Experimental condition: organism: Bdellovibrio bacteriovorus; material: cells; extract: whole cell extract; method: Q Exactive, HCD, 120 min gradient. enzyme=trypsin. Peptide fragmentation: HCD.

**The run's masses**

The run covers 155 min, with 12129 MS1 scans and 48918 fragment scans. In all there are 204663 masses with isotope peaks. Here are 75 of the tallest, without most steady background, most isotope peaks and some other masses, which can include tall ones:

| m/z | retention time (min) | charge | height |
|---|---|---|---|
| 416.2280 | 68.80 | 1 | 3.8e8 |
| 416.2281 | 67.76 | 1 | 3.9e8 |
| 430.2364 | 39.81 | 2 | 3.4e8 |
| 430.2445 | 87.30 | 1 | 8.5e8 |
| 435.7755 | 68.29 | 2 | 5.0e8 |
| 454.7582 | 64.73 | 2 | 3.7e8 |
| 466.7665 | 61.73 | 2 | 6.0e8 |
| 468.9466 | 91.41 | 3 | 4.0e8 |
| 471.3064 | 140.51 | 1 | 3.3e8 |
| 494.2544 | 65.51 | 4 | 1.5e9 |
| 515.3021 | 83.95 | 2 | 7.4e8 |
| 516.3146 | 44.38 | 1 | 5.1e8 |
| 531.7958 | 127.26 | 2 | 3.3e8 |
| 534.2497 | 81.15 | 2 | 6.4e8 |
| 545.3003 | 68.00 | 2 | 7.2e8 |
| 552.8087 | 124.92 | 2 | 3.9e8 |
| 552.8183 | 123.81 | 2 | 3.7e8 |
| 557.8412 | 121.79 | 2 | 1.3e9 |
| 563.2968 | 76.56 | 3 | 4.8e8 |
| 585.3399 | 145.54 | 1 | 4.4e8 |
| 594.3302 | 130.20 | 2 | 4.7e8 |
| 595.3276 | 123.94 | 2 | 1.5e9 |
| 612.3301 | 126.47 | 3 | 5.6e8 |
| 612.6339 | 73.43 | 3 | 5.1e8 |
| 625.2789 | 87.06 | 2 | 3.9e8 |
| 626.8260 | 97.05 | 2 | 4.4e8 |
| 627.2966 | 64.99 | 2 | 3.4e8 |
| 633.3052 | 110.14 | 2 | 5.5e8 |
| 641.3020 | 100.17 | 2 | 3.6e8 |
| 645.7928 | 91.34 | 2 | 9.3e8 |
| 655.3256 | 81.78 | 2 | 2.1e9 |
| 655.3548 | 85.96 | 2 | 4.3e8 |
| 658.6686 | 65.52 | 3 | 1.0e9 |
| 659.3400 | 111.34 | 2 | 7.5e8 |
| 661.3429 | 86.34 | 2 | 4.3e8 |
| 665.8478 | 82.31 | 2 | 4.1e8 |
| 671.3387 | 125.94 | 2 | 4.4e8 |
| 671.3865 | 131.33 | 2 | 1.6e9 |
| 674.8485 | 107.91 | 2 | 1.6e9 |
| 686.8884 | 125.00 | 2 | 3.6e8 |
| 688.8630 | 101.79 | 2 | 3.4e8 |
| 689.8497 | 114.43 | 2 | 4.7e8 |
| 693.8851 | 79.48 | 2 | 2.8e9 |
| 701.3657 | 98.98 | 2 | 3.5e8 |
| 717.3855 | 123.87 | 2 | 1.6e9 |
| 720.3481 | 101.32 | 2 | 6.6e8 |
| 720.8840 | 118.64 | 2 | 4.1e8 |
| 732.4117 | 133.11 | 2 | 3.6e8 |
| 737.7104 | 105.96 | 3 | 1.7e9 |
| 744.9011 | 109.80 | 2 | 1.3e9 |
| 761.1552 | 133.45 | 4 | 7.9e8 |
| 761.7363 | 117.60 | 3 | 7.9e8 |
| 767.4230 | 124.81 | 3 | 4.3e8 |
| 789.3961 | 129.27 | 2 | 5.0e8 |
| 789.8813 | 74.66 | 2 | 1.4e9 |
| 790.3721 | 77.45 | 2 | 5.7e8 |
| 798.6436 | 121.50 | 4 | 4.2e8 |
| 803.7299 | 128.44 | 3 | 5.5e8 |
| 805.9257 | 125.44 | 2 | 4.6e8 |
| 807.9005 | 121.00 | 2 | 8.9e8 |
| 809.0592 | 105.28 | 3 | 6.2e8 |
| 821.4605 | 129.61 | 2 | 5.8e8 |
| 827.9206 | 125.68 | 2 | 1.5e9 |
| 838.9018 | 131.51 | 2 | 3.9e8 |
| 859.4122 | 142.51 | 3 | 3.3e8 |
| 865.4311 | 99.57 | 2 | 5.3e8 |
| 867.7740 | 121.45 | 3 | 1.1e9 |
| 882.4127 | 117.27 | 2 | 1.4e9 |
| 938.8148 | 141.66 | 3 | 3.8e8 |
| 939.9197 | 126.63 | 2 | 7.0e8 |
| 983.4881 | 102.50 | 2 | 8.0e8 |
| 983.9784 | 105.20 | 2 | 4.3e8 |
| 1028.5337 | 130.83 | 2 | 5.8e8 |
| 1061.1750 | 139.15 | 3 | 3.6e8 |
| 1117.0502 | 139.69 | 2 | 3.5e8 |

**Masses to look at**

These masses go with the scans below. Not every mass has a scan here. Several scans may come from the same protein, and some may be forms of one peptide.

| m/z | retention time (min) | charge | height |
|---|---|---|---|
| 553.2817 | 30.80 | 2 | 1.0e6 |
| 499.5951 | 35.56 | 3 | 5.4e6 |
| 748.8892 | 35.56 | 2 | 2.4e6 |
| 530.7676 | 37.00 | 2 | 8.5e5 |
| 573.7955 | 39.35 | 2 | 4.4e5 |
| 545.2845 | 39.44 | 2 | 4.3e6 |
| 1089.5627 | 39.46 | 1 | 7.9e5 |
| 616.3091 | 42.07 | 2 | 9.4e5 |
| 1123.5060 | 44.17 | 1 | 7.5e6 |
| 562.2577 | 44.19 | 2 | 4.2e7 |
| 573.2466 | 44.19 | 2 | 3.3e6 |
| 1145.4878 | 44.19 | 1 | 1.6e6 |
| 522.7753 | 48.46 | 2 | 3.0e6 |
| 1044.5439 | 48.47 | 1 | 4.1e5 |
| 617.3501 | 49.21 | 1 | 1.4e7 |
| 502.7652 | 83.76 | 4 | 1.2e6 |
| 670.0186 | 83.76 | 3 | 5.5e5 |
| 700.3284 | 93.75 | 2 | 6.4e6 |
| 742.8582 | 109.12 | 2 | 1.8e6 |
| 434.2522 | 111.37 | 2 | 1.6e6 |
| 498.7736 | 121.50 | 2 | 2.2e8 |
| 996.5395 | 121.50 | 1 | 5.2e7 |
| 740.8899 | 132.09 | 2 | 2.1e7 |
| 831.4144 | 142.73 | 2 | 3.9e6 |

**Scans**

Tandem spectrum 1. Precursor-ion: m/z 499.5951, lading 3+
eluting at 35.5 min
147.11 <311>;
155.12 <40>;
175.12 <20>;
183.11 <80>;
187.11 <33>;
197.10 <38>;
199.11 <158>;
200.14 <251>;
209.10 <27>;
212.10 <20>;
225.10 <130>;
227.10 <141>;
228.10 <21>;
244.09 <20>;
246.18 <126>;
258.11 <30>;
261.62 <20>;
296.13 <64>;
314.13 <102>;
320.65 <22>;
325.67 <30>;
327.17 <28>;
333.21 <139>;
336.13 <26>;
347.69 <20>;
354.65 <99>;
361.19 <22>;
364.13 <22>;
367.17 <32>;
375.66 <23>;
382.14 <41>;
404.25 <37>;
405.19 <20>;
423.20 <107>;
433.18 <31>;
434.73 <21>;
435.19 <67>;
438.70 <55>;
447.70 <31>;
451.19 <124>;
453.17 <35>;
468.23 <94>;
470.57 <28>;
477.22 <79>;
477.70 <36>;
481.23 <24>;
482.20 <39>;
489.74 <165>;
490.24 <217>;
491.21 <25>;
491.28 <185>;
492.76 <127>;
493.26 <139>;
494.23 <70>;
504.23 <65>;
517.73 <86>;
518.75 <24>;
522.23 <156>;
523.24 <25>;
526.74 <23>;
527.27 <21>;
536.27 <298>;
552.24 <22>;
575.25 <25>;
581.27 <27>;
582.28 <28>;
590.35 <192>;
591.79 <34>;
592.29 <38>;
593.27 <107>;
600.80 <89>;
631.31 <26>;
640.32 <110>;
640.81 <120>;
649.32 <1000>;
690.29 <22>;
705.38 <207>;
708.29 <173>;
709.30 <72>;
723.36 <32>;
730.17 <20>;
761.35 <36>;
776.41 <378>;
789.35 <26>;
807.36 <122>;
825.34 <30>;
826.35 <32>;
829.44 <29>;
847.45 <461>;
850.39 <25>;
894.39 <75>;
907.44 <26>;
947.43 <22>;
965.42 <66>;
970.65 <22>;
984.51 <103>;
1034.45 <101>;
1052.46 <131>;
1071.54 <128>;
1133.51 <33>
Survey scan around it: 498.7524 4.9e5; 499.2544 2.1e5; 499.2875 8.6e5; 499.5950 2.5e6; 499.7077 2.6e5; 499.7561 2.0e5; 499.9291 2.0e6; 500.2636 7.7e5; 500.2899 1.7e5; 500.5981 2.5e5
Peaks accounted for:
  147.11 y1
  183.11 b2-NH3
  187.11 internal VS
  197.10 internal SH-CO
  199.11 internal PE-CO
  200.14 b2
  209.10 internal HA
  225.10 internal SH
  227.10 internal PE
  246.18 y2
  258.11 internal AAD
  296.13 internal SHA
  314.13 internal PES
  325.67 b6^2
  333.21 y3
  361.19 b7^2
  367.17 internal SHAA
  404.25 y4
  451.19 internal PESH
  491.28 y5
  492.76 y10^2
  493.26 y10^2 isotope
  527.27 y11-H2O^2
  536.27 y11^2
  590.35 y6
  591.79 y12-H2O^2
  592.29 y12-NH3^2
  593.27 internal PESHAA
  600.80 y12^2
  640.32 y13-H2O^2
  640.81 y13-NH3^2
  649.32 y13^2
  705.38 y7
  776.41 y8
  829.44 y9-H2O
  847.45 y9
  984.51 y10
  1071.54 y11
Best hit: AKPESHAADVSASVK, high, 99%
From: GTP cyclohydrolase 1 (folE, Q6MK87)

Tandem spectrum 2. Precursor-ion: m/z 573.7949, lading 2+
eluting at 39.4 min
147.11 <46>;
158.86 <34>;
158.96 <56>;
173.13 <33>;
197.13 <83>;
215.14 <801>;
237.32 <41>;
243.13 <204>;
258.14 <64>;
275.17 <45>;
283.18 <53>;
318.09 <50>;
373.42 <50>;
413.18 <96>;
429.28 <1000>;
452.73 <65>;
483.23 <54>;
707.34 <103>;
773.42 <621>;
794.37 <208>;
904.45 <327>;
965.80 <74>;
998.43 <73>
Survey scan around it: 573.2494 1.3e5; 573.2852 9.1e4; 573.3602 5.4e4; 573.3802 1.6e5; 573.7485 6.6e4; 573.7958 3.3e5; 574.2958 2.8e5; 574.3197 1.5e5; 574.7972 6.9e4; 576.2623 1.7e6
Peaks accounted for:
  147.11 y1
  215.14 a2
  243.13 b2
  283.18 internal PK(cam)
  413.18 b4-H2O
  429.28 y3
  452.73 y8^2
  773.42 y7
  904.45 y8
Best hit: EIMGATDPK(cam)K, low, 40%
From: Nucleoside diphosphate kinase (ndk, Q6MGU4), if the peptide is right

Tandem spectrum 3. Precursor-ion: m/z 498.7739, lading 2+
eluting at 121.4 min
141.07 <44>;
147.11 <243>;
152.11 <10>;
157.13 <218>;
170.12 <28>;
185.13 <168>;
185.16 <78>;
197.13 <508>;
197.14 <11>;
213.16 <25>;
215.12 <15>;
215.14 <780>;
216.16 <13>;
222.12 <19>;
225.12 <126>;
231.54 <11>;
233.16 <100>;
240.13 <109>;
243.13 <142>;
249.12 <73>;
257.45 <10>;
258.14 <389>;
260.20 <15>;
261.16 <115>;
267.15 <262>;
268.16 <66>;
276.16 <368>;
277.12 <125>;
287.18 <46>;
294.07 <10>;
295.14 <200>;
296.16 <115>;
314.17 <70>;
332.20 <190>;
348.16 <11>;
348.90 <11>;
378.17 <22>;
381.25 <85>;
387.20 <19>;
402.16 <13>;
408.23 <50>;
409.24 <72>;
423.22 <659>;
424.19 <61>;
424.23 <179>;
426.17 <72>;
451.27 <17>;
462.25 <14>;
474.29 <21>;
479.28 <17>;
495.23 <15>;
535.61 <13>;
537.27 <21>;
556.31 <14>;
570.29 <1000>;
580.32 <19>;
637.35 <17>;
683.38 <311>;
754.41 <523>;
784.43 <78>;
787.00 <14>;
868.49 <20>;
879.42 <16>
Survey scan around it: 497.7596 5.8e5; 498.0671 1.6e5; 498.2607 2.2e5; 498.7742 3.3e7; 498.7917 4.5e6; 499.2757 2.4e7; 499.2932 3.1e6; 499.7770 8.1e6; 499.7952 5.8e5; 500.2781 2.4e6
Peaks accounted for:
  147.11 y1
  157.13 internal LA-CO
  185.13 internal LA
  215.14 a2
  225.12 b2-H2O
  233.16 internal LF-CO
  243.13 b2
  249.12 internal FE-CO
  258.14 y2-H2O
  261.16 internal LF
  267.15 internal FF-CO
  276.16 y2
  277.12 internal FE
  295.14 internal FF
  296.16 b3-H2O
  314.17 b3
  332.20 internal ALF
  408.23 internal LFF
  409.24 b4-H2O
  423.22 y3
  424.19 internal FFE
  537.27 internal LFFE
  570.29 y4
  683.38 y5
  754.41 y6
Best hit: ELALFFEK, high, 99%
From: Nucleoside diphosphate kinase (ndk, Q6MGU4)

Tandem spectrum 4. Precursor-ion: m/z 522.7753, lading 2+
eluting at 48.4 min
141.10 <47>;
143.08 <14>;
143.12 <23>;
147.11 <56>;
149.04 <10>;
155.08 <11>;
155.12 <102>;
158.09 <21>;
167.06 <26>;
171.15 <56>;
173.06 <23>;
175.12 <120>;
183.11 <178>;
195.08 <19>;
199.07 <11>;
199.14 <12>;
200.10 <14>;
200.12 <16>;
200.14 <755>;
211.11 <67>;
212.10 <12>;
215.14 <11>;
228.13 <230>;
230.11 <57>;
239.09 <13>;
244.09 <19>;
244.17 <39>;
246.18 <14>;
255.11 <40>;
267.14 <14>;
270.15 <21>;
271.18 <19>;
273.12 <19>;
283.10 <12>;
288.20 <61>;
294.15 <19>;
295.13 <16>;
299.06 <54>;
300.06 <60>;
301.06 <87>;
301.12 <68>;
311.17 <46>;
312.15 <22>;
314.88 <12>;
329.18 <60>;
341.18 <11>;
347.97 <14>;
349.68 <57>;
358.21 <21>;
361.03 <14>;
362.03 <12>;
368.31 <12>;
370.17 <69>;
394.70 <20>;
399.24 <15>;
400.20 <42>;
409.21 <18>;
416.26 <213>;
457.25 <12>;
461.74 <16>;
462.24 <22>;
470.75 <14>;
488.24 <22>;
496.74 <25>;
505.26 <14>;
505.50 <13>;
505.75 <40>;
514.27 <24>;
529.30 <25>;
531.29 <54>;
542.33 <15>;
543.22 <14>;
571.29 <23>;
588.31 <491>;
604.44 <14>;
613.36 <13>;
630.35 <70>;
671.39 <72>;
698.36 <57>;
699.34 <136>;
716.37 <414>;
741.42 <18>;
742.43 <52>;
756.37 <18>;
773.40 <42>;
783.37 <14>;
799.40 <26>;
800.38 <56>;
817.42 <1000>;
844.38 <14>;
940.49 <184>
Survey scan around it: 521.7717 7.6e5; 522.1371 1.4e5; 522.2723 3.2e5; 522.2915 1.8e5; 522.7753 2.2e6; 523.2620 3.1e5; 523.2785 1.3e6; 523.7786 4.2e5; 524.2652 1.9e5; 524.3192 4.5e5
Peaks accounted for:
  158.09 y1-NH3
  173.06 internal GD
  175.12 y1
  200.14 a2
  211.11 b2-NH3
  212.10 internal TQ-H2O
  215.14 internal LT
  228.13 b2
  230.11 internal TQ
  244.09 internal DQ
  271.18 y2-NH3
  288.20 y2
  301.12 internal QGD
  311.17 b3-H2O
  312.15 b3-NH3
  329.18 b3
  349.68 y6-H2O^2
  399.24 y3-NH3
  400.20 y7-H2O^2
  409.21 y7^2
  416.26 y3
  514.27 b5
  531.29 y4
  571.29 y5-NH3
  588.31 y5
  698.36 y6-H2O
  699.34 y6-NH3
  716.37 y6
  799.40 y7-H2O
  800.38 y7-NH3
  817.42 y7
Best hit: NLTQGDQIR, high, 99%
From: Outer membrane beta-barrel domain-containing protein (Bd3275, Q6MI93)

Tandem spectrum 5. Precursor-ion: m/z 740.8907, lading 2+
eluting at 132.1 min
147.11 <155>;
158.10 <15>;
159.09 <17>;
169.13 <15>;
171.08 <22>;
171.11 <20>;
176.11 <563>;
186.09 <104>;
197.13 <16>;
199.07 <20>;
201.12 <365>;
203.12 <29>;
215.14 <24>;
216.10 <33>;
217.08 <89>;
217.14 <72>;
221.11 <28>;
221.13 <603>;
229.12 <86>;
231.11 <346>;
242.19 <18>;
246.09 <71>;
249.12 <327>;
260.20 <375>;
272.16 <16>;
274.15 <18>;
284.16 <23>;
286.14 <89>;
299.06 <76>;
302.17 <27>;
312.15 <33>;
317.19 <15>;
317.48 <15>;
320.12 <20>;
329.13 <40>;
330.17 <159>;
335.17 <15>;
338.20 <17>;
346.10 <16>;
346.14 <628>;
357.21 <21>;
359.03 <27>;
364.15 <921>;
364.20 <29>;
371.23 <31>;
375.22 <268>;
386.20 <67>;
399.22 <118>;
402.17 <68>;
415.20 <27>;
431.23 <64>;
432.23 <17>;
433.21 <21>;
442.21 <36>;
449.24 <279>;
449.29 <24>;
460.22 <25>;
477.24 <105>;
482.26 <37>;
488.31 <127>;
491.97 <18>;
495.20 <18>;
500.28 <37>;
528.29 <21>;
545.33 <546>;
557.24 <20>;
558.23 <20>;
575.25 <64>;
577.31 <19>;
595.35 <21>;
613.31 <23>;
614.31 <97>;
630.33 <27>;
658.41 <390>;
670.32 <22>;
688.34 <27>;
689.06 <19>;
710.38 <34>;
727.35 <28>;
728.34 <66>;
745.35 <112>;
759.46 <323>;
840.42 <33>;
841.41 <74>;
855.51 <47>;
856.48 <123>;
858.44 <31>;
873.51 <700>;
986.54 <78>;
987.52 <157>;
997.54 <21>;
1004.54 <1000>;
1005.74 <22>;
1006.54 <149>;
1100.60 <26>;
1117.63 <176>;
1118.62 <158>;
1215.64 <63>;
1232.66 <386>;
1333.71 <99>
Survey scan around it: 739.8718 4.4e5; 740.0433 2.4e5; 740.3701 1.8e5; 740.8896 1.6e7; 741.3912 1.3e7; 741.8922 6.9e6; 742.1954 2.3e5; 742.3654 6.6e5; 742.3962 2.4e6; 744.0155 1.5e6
Peaks accounted for:
  147.11 y1
  171.11 internal LG
  197.13 internal TL-H2O
  199.07 internal TD-H2O
  201.12 internal DI-CO
  215.14 internal TL
  216.10 internal NT
  217.08 internal TD
  221.13 a2
  229.12 internal DI
  231.11 b2-H2O
  242.19 y2-H2O
  246.09 internal MN
  249.12 b2
  260.20 y2
  272.16 internal TLG
  286.14 internal GLD
  312.15 internal TDI-H2O
  330.17 internal TDI
  346.14 b3-H2O
  357.21 y3-H2O
  364.15 b3
  371.23 y7-H2O^2
  375.22 y3
  386.20 internal NTLG
  399.22 internal LGLD
  449.24 a4
  460.22 internal IMNT
  477.24 b4
  488.31 y4
  545.33 y5
  658.41 y6
  759.46 y7
  856.48 y8-NH3
  873.51 y8
  986.54 y9-H2O
  987.52 y9-NH3
  1004.54 y9
  1100.60 y10-NH3
  1117.63 y10
  1232.66 y11
  1333.71 y12
Best hit: FTDIMNTLGLDLK, high, 99%
From: GTP cyclohydrolase 1 (folE, Q6MK87)

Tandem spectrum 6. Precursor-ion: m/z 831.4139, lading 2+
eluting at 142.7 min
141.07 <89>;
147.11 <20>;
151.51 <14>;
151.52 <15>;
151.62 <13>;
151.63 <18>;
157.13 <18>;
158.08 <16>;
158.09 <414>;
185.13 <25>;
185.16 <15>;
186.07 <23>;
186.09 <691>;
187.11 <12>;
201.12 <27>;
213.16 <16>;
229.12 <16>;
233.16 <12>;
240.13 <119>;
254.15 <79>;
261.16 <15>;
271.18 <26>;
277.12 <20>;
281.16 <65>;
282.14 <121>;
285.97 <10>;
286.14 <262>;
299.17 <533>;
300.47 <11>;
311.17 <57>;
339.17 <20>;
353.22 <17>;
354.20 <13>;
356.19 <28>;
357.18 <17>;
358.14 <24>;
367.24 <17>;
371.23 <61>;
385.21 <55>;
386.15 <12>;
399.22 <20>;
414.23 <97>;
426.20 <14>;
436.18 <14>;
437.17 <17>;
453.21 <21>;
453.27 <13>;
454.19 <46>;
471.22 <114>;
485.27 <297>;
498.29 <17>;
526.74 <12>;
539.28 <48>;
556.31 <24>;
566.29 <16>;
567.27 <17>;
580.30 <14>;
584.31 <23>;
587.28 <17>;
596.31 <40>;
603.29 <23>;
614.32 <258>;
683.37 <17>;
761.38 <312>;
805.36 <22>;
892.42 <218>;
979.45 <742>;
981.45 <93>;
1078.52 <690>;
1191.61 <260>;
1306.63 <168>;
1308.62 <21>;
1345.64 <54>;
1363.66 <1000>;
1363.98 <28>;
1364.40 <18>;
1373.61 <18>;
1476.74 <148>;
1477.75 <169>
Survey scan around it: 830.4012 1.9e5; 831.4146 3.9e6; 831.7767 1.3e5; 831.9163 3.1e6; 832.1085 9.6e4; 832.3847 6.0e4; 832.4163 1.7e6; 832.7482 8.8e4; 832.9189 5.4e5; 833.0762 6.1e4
Peaks accounted for:
  147.11 y1
  157.13 internal AI-CO
  158.09 a2
  185.13 internal AI
  185.16 internal IV-CO
  186.09 b2
  187.11 internal VS
  201.12 internal DI-CO
  213.16 internal IV
  229.12 internal DI
  271.18 a3
  277.12 internal FE
  281.16 b3-H2O
  282.14 b3-NH3
  286.14 internal IGD
  299.17 b3
  339.17 b4-NH3
  356.19 b4
  357.18 internal AIGD
  385.21 internal GDIV
  399.22 internal IGDI
  414.23 y4
  453.21 b5-H2O
  454.19 b5-NH3
  471.22 b5
  485.27 y5
  556.31 a6
  566.29 b6-H2O
  567.27 b6-NH3
  584.31 b6
  596.31 y11^2
  614.32 y6
  683.37 b7
  761.38 y7
  892.42 y8
  979.45 y9
  1078.52 y10
  1191.61 y11
  1306.63 y12
  1345.64 y13-H2O
  1363.66 y13
  1476.74 y14
  1477.75 y14 isotope
Best hit: NAIGDIVSMFEAN(-nh3)GLK, medium, 70%
From: Nucleoside diphosphate kinase (ndk, Q6MGU4), if the peptide is right

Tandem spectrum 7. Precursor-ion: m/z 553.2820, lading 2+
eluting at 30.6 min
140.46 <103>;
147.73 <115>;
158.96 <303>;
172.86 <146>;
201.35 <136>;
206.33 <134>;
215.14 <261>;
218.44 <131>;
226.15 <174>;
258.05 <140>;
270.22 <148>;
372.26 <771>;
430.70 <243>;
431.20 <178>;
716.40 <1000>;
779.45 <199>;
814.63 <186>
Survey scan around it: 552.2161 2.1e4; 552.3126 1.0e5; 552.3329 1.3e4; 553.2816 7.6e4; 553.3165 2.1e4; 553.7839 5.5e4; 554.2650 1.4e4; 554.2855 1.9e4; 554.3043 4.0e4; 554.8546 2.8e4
Peaks accounted for:
  215.14 a2
  226.15 internal PK
  372.26 y3
  716.40 y7
Best hit: EIM(ox)GATDPKK, low, 60%
From: Nucleoside diphosphate kinase (ndk, Q6MGU4), if the peptide is right

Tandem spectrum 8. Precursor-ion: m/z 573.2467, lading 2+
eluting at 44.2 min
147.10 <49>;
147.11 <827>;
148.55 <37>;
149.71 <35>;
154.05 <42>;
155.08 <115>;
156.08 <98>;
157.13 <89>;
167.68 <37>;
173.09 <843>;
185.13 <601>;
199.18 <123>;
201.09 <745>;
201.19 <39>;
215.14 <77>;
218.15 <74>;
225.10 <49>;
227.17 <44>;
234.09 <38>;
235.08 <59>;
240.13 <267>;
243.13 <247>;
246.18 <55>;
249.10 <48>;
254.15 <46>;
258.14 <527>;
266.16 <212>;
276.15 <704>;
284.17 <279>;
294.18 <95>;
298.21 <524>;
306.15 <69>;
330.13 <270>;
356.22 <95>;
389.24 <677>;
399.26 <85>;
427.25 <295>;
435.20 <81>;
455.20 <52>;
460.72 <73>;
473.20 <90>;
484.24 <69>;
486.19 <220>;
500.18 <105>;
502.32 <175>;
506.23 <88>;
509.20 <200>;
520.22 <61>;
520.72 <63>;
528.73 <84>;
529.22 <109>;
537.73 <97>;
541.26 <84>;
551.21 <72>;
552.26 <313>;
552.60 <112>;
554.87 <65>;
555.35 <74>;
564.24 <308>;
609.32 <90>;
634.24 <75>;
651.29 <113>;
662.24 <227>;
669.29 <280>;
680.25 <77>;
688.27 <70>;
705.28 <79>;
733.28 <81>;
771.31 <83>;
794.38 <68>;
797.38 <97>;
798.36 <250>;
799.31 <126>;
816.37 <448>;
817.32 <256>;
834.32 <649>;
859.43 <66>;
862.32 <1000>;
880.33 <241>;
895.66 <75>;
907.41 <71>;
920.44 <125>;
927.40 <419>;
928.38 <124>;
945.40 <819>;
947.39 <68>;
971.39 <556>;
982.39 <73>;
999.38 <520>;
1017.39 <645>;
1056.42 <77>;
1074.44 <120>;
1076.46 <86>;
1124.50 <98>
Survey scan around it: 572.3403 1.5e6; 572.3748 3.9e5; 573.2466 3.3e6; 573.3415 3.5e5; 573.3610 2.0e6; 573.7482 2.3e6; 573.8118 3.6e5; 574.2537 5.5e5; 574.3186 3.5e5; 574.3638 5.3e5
Peaks accounted for:
  147.11 y1
  173.09 a2
  201.09 b2
  266.16 y2-H2O
  284.17 y2
  330.13 b3
  435.20 y3
  473.20 y7^2
  506.23 y4
  528.73 y8-H2O^2
  529.22 y8-NH3^2
  537.73 y8^2
  564.24 p-H2O^2
  651.29 y5-H2O
  669.29 y5
  798.36 y6-H2O
  816.37 y6
  834.32 a7
  862.32 b7
  927.40 y7-H2O
  928.38 y7-NH3
  945.40 y7
  971.39 a8
  999.38 b8
  1074.44 y8
Best hit: AEEFYAEHK, carrying a sodium ion in place of a proton (+21.982 Da) at an undetermined site, fairly high, 90%
From: Nucleoside diphosphate kinase (ndk, Q6MGU4)

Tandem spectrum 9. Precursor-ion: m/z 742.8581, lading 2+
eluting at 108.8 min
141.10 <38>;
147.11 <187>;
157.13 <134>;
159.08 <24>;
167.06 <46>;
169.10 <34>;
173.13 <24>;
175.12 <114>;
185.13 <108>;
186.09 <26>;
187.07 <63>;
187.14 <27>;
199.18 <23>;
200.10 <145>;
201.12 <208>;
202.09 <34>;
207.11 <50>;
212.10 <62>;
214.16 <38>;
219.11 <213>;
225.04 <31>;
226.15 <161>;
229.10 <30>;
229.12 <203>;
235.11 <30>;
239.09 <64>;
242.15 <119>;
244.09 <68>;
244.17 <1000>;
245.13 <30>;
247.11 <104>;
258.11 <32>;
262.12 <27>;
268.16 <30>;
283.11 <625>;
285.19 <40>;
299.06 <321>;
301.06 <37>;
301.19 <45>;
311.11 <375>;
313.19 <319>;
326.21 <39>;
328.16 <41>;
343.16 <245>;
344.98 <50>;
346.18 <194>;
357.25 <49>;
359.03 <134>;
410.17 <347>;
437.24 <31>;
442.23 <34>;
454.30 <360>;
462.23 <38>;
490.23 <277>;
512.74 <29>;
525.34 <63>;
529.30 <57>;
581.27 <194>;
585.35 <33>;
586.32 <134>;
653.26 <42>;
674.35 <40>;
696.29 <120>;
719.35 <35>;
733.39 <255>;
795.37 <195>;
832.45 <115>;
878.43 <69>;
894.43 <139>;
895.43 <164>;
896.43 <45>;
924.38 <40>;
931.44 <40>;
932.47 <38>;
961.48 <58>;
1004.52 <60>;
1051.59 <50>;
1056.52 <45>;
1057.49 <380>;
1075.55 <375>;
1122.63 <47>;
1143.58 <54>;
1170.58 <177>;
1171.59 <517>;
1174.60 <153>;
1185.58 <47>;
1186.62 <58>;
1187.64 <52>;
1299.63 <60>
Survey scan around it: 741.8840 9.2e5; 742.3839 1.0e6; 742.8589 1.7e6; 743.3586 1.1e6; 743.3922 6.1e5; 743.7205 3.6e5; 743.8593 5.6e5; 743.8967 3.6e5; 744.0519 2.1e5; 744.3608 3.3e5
Peaks accounted for:
  147.11 y1
  226.15 y2-H2O
  244.17 y2
  247.11 b2-CH4SO
  262.12 internal FGG
  283.11 a2
  311.11 b2
  343.16 internal VNE
  346.18 b3-CH4SO
  410.17 b3
  442.23 internal VNEV
  490.23 internal NEVF
  529.30 y5
  586.32 y6
  653.26 b5
  733.39 y7
  832.45 y8
  961.48 y9
  1075.55 y10
  1174.60 y11
Best hit: M(ox)YVNEVFGGLDPK, high, 98%
From: GTP cyclohydrolase 1 (folE, Q6MK87)

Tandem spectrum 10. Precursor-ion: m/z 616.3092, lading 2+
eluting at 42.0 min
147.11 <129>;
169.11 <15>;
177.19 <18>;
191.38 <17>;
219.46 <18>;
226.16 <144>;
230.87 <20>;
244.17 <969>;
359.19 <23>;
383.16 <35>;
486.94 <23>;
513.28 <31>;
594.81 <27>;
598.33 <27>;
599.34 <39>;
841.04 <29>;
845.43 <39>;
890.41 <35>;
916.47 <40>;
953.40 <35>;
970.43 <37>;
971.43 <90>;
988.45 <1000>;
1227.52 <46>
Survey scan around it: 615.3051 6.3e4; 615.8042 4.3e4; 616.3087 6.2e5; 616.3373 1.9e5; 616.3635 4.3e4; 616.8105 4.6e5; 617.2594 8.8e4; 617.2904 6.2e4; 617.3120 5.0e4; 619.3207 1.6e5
Peaks accounted for:
  147.11 y1
  226.16 y2-H2O
  244.17 y2
  359.19 y3
  383.16 b3-NH3
  513.28 b4
  971.43 b9-NH3
  988.45 b9
Best hit: NREIMGATDPK, fairly high, 90%
From: Nucleoside diphosphate kinase (ndk, Q6MGU4)

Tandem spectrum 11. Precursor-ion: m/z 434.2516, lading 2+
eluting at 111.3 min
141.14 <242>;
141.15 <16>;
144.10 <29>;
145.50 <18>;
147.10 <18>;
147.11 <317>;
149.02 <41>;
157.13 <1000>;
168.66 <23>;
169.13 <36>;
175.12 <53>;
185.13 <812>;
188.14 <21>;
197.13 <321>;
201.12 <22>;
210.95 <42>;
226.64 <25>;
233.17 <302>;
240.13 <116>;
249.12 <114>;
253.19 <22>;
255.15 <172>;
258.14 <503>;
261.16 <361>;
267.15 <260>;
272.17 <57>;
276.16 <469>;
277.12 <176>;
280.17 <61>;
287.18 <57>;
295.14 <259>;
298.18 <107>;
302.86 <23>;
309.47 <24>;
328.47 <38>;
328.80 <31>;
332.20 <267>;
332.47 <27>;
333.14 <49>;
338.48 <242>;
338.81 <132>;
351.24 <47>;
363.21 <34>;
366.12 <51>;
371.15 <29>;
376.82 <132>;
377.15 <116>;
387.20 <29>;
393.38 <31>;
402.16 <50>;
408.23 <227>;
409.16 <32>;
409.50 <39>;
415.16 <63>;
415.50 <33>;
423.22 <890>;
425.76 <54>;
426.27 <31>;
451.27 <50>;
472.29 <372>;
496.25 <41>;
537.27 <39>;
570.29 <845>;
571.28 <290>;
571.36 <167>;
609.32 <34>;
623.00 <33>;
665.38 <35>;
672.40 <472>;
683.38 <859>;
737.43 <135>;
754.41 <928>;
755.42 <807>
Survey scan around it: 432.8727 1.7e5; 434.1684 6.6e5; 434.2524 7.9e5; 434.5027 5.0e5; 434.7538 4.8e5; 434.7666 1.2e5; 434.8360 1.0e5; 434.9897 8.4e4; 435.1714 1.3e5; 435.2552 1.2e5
Relative to scan 3, this peptide measures about 129.04 Da lighter. Shared peaks include that scan's y1, y2, y3, y4, y5 and y6. Moved by the same mass: that scan's b3 to 185.13 (b2 here).
Peaks accounted for:
  147.11 y1
  157.13 a2
  185.13 b2
  233.17 internal LF-CO
  249.12 internal FE-CO
  258.14 y2-H2O
  261.16 internal LF
  267.15 internal FF-CO
  276.16 y2
  277.12 internal FE
  295.14 internal FF
  332.20 internal ALF
  408.23 internal LFF
  423.22 y3
  537.27 internal LFFE
  570.29 y4
  683.38 y5
  754.41 y6
Best hit: LALFFEK, high, 99%
From: Nucleoside diphosphate kinase (ndk, Q6MGU4)

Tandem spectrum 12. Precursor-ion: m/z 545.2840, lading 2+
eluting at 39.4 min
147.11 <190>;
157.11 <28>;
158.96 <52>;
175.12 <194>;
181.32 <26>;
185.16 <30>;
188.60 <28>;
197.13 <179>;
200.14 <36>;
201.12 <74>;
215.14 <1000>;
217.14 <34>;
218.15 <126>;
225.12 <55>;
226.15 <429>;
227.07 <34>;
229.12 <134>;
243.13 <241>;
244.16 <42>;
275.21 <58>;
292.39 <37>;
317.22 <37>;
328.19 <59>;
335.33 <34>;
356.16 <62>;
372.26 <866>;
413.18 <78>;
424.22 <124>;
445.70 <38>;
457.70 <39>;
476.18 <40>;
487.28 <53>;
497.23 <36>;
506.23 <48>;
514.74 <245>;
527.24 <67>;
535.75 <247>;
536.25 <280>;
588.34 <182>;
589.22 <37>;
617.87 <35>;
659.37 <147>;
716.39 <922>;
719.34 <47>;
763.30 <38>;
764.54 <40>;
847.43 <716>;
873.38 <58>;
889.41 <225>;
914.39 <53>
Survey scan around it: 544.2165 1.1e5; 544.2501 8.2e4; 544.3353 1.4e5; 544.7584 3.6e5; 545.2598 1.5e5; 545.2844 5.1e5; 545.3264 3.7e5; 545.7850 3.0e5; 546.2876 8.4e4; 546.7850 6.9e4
Peaks accounted for:
  147.11 y1
  215.14 a2
  225.12 b2-H2O
  226.15 internal PK
  243.13 b2
  275.21 y2
  356.16 b3-H2O
  372.26 y3
  413.18 b4-H2O
  424.22 y8^2
  487.28 y4
  588.34 y5
  659.37 y6
  716.39 y7
  847.43 y8
Best hit: EIMGATDPKK, high, 99%
From: Nucleoside diphosphate kinase (ndk, Q6MGU4)

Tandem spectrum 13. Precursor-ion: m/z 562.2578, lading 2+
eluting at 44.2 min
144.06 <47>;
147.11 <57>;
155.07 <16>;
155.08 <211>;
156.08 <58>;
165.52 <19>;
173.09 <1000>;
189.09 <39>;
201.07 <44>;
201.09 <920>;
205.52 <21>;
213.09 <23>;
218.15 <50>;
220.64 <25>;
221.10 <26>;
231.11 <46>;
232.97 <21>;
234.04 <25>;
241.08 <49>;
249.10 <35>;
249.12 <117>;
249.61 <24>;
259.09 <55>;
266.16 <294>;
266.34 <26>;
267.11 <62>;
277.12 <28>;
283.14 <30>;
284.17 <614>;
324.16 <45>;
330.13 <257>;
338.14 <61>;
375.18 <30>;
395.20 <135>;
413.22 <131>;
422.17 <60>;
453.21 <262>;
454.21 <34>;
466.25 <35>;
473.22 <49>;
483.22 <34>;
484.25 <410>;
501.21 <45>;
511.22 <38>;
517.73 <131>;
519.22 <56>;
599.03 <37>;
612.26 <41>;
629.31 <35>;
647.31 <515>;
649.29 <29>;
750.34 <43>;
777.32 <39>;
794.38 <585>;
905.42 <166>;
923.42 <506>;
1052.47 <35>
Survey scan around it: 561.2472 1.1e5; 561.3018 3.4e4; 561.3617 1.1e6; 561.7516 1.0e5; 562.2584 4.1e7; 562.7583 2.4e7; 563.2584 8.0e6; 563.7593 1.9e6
Relative to scan 8, this peptide measures about 21.98 Da lighter. Shared peaks include that scan's b2, b3, y1 and y2. Moved by the same mass: scan 8's y3 to 413.22, y4 to 484.25, y5 to 647.31, y6 to 794.38, y7 to 923.42.
Peaks accounted for:
  147.11 y1
  173.09 a2
  201.09 b2
  241.08 internal EE-H2O
  249.10 internal EH-H2O
  249.12 internal EF-CO
  259.09 internal EE
  266.16 y2-H2O
  267.11 internal EH
  277.12 internal EF
  284.17 y2
  324.16 y5^2
  330.13 b3
  338.14 internal AEH
  395.20 y3-H2O
  413.22 y3
  453.21 y7-H2O^2
  466.25 y4-H2O
  484.25 y4
  501.21 internal YAEH
  511.22 internal EFYA
  517.73 y8-H2O^2
  647.31 y5
  794.38 y6
  905.42 y7-H2O
  923.42 y7
  1052.47 y8
Best hit: AEEFYAEHK, high, 99%
From: Nucleoside diphosphate kinase (ndk, Q6MGU4)

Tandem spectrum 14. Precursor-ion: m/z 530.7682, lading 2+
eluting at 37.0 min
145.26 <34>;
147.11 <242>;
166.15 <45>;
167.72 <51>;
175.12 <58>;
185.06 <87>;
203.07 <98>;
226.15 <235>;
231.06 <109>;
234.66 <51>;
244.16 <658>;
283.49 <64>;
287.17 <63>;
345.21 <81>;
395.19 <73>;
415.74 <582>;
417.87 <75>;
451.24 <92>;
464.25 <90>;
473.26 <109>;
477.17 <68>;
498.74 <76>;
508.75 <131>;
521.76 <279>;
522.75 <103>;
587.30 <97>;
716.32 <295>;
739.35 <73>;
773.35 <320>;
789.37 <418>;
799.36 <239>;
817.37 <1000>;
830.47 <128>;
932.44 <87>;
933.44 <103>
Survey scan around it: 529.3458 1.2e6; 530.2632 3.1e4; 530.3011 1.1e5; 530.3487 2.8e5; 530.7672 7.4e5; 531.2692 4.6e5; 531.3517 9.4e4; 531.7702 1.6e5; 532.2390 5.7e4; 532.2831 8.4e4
Peaks accounted for:
  147.11 y1
  203.07 a2
  226.15 y2-H2O
  231.06 b2
  244.16 y2
  345.21 y3
  415.74 y7^2
  464.25 y8-H2O^2
  473.26 y8^2
  521.76 p-H2O^2
  716.32 b6
  789.37 a7
  799.36 b7-H2O
  817.37 b7
  830.47 y7
Best hit: DDSLRETPK, high, 99%
From: GTP cyclohydrolase 1 (folE, Q6MK87)

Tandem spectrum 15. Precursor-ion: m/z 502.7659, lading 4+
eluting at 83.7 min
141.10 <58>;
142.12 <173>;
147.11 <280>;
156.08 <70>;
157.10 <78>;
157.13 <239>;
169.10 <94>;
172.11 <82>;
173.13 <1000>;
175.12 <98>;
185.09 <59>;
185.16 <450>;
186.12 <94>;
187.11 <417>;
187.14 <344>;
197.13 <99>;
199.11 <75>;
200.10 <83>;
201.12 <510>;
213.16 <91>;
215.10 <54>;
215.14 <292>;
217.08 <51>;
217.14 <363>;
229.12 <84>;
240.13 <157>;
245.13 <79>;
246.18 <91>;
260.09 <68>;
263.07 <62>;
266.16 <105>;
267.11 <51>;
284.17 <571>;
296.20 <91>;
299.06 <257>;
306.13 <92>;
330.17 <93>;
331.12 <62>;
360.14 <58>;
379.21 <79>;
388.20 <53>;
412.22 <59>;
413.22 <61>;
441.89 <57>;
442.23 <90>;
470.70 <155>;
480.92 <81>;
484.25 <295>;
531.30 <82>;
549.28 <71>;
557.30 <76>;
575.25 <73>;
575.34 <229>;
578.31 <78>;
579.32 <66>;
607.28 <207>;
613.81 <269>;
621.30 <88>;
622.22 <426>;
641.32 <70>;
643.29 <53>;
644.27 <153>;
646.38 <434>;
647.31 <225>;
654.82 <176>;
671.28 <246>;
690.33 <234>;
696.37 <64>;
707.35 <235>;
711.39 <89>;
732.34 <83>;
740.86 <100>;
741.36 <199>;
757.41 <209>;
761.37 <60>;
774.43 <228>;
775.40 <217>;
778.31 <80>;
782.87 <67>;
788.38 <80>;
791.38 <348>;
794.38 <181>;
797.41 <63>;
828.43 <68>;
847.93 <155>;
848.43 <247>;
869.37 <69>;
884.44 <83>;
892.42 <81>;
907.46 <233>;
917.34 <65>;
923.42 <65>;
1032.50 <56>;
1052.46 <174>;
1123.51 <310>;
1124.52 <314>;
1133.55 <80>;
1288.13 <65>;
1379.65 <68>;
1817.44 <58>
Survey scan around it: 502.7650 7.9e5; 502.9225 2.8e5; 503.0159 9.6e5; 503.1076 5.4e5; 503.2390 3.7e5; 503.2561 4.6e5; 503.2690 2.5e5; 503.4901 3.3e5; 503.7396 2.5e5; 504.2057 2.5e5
Against scan 13, this peptide measures about 884.53 Da heavier. The peaks in common include scan 13's y1, y2, y3, y4, y5, y6, y7 and y8.
Peaks accounted for:
  147.11 y1
  187.14 a2
  197.13 b2-H2O
  215.14 b2
  266.16 y2-H2O
  284.17 y2
  296.20 b3-H2O
  413.22 y3
  484.25 y4
  647.31 y5
  654.82 y10^2
  690.33 y11^2
  732.34 y12-NH3^2
  740.86 y12^2
  782.87 y13-NH3^2
  791.38 y13^2
  794.38 y6
  847.93 y14^2
  848.43 y14^2 isotope
  923.42 y7
  1052.46 y8
  1123.51 y9
  1124.52 y9 isotope
  1379.65 y11
Best hit: ITVLTTAK(cam)AEEFYAEHK, fairly high, 90%
From: Nucleoside diphosphate kinase (ndk, Q6MGU4)

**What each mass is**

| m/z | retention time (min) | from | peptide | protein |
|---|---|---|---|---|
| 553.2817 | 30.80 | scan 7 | EIM(ox)GATDPKK (uncertain) | ndk, if the peptide is right |
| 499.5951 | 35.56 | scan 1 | AKPESHAADVSASVK | folE |
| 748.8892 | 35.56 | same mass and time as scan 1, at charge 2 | AKPESHAADVSASVK | folE |
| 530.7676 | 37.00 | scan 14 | DDSLRETPK | folE |
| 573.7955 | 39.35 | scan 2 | EIMGATDPK(cam)K (only a guess) | ndk, if the peptide is right |
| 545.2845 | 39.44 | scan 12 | EIMGATDPKK | ndk |
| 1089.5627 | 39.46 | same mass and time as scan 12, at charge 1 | EIMGATDPKK | ndk |
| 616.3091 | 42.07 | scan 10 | NREIMGATDPK | ndk |
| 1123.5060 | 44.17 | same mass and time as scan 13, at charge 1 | AEEFYAEHK | ndk |
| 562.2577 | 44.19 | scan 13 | AEEFYAEHK | ndk |
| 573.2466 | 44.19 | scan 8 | AEEFYAEHK, carrying a sodium ion in place of a proton (+21.982 Da) at an undetermined site | ndk |
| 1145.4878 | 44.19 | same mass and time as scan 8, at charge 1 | AEEFYAEHK + a sodium ion in place of a proton (+21.982 Da) (site open) | ndk |
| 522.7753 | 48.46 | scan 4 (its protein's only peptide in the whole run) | NLTQGDQIR | Outer membrane beta-barrel domain-containing protein (Q6MI93) (rests on one peptide) |
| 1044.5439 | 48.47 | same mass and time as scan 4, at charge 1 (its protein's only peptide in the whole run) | NLTQGDQIR | Outer membrane beta-barrel domain-containing protein (Q6MI93) (rests on one peptide) |
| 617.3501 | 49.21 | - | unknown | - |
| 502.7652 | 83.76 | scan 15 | ITVLTTAK(cam)AEEFYAEHK | ndk |
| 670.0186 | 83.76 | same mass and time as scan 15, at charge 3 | ITVLTTAK(cam)AEEFYAEHK | ndk |
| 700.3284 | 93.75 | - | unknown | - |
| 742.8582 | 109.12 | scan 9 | M(ox)YVNEVFGGLDPK | folE |
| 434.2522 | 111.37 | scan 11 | LALFFEK | ndk |
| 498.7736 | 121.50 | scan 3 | ELALFFEK | ndk |
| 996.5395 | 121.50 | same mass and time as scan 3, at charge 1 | ELALFFEK | ndk |
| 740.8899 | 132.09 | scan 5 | FTDIMNTLGLDLK | folE |
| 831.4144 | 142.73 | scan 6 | NAIGDIVSMFEAN(-nh3)GLK (uncertain) | ndk, if the peptide is right |

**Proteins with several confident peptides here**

- Scans 1, 5, 9 and 14: 4 peptides of GTP cyclohydrolase 1 (folE, Q6MK87). These scans cover residues 21-35, 64-85 and 90-102 of its 242 residues.
- Scans 3, 8, 10, 11, 12, 13 and 15: 6 peptides of Nucleoside diphosphate kinase (ndk, Q6MGU4). These scans cover residues 39-55, 86-97 and 128-135 of its 141 residues. Scans 2, 6 and 7 may belong here too.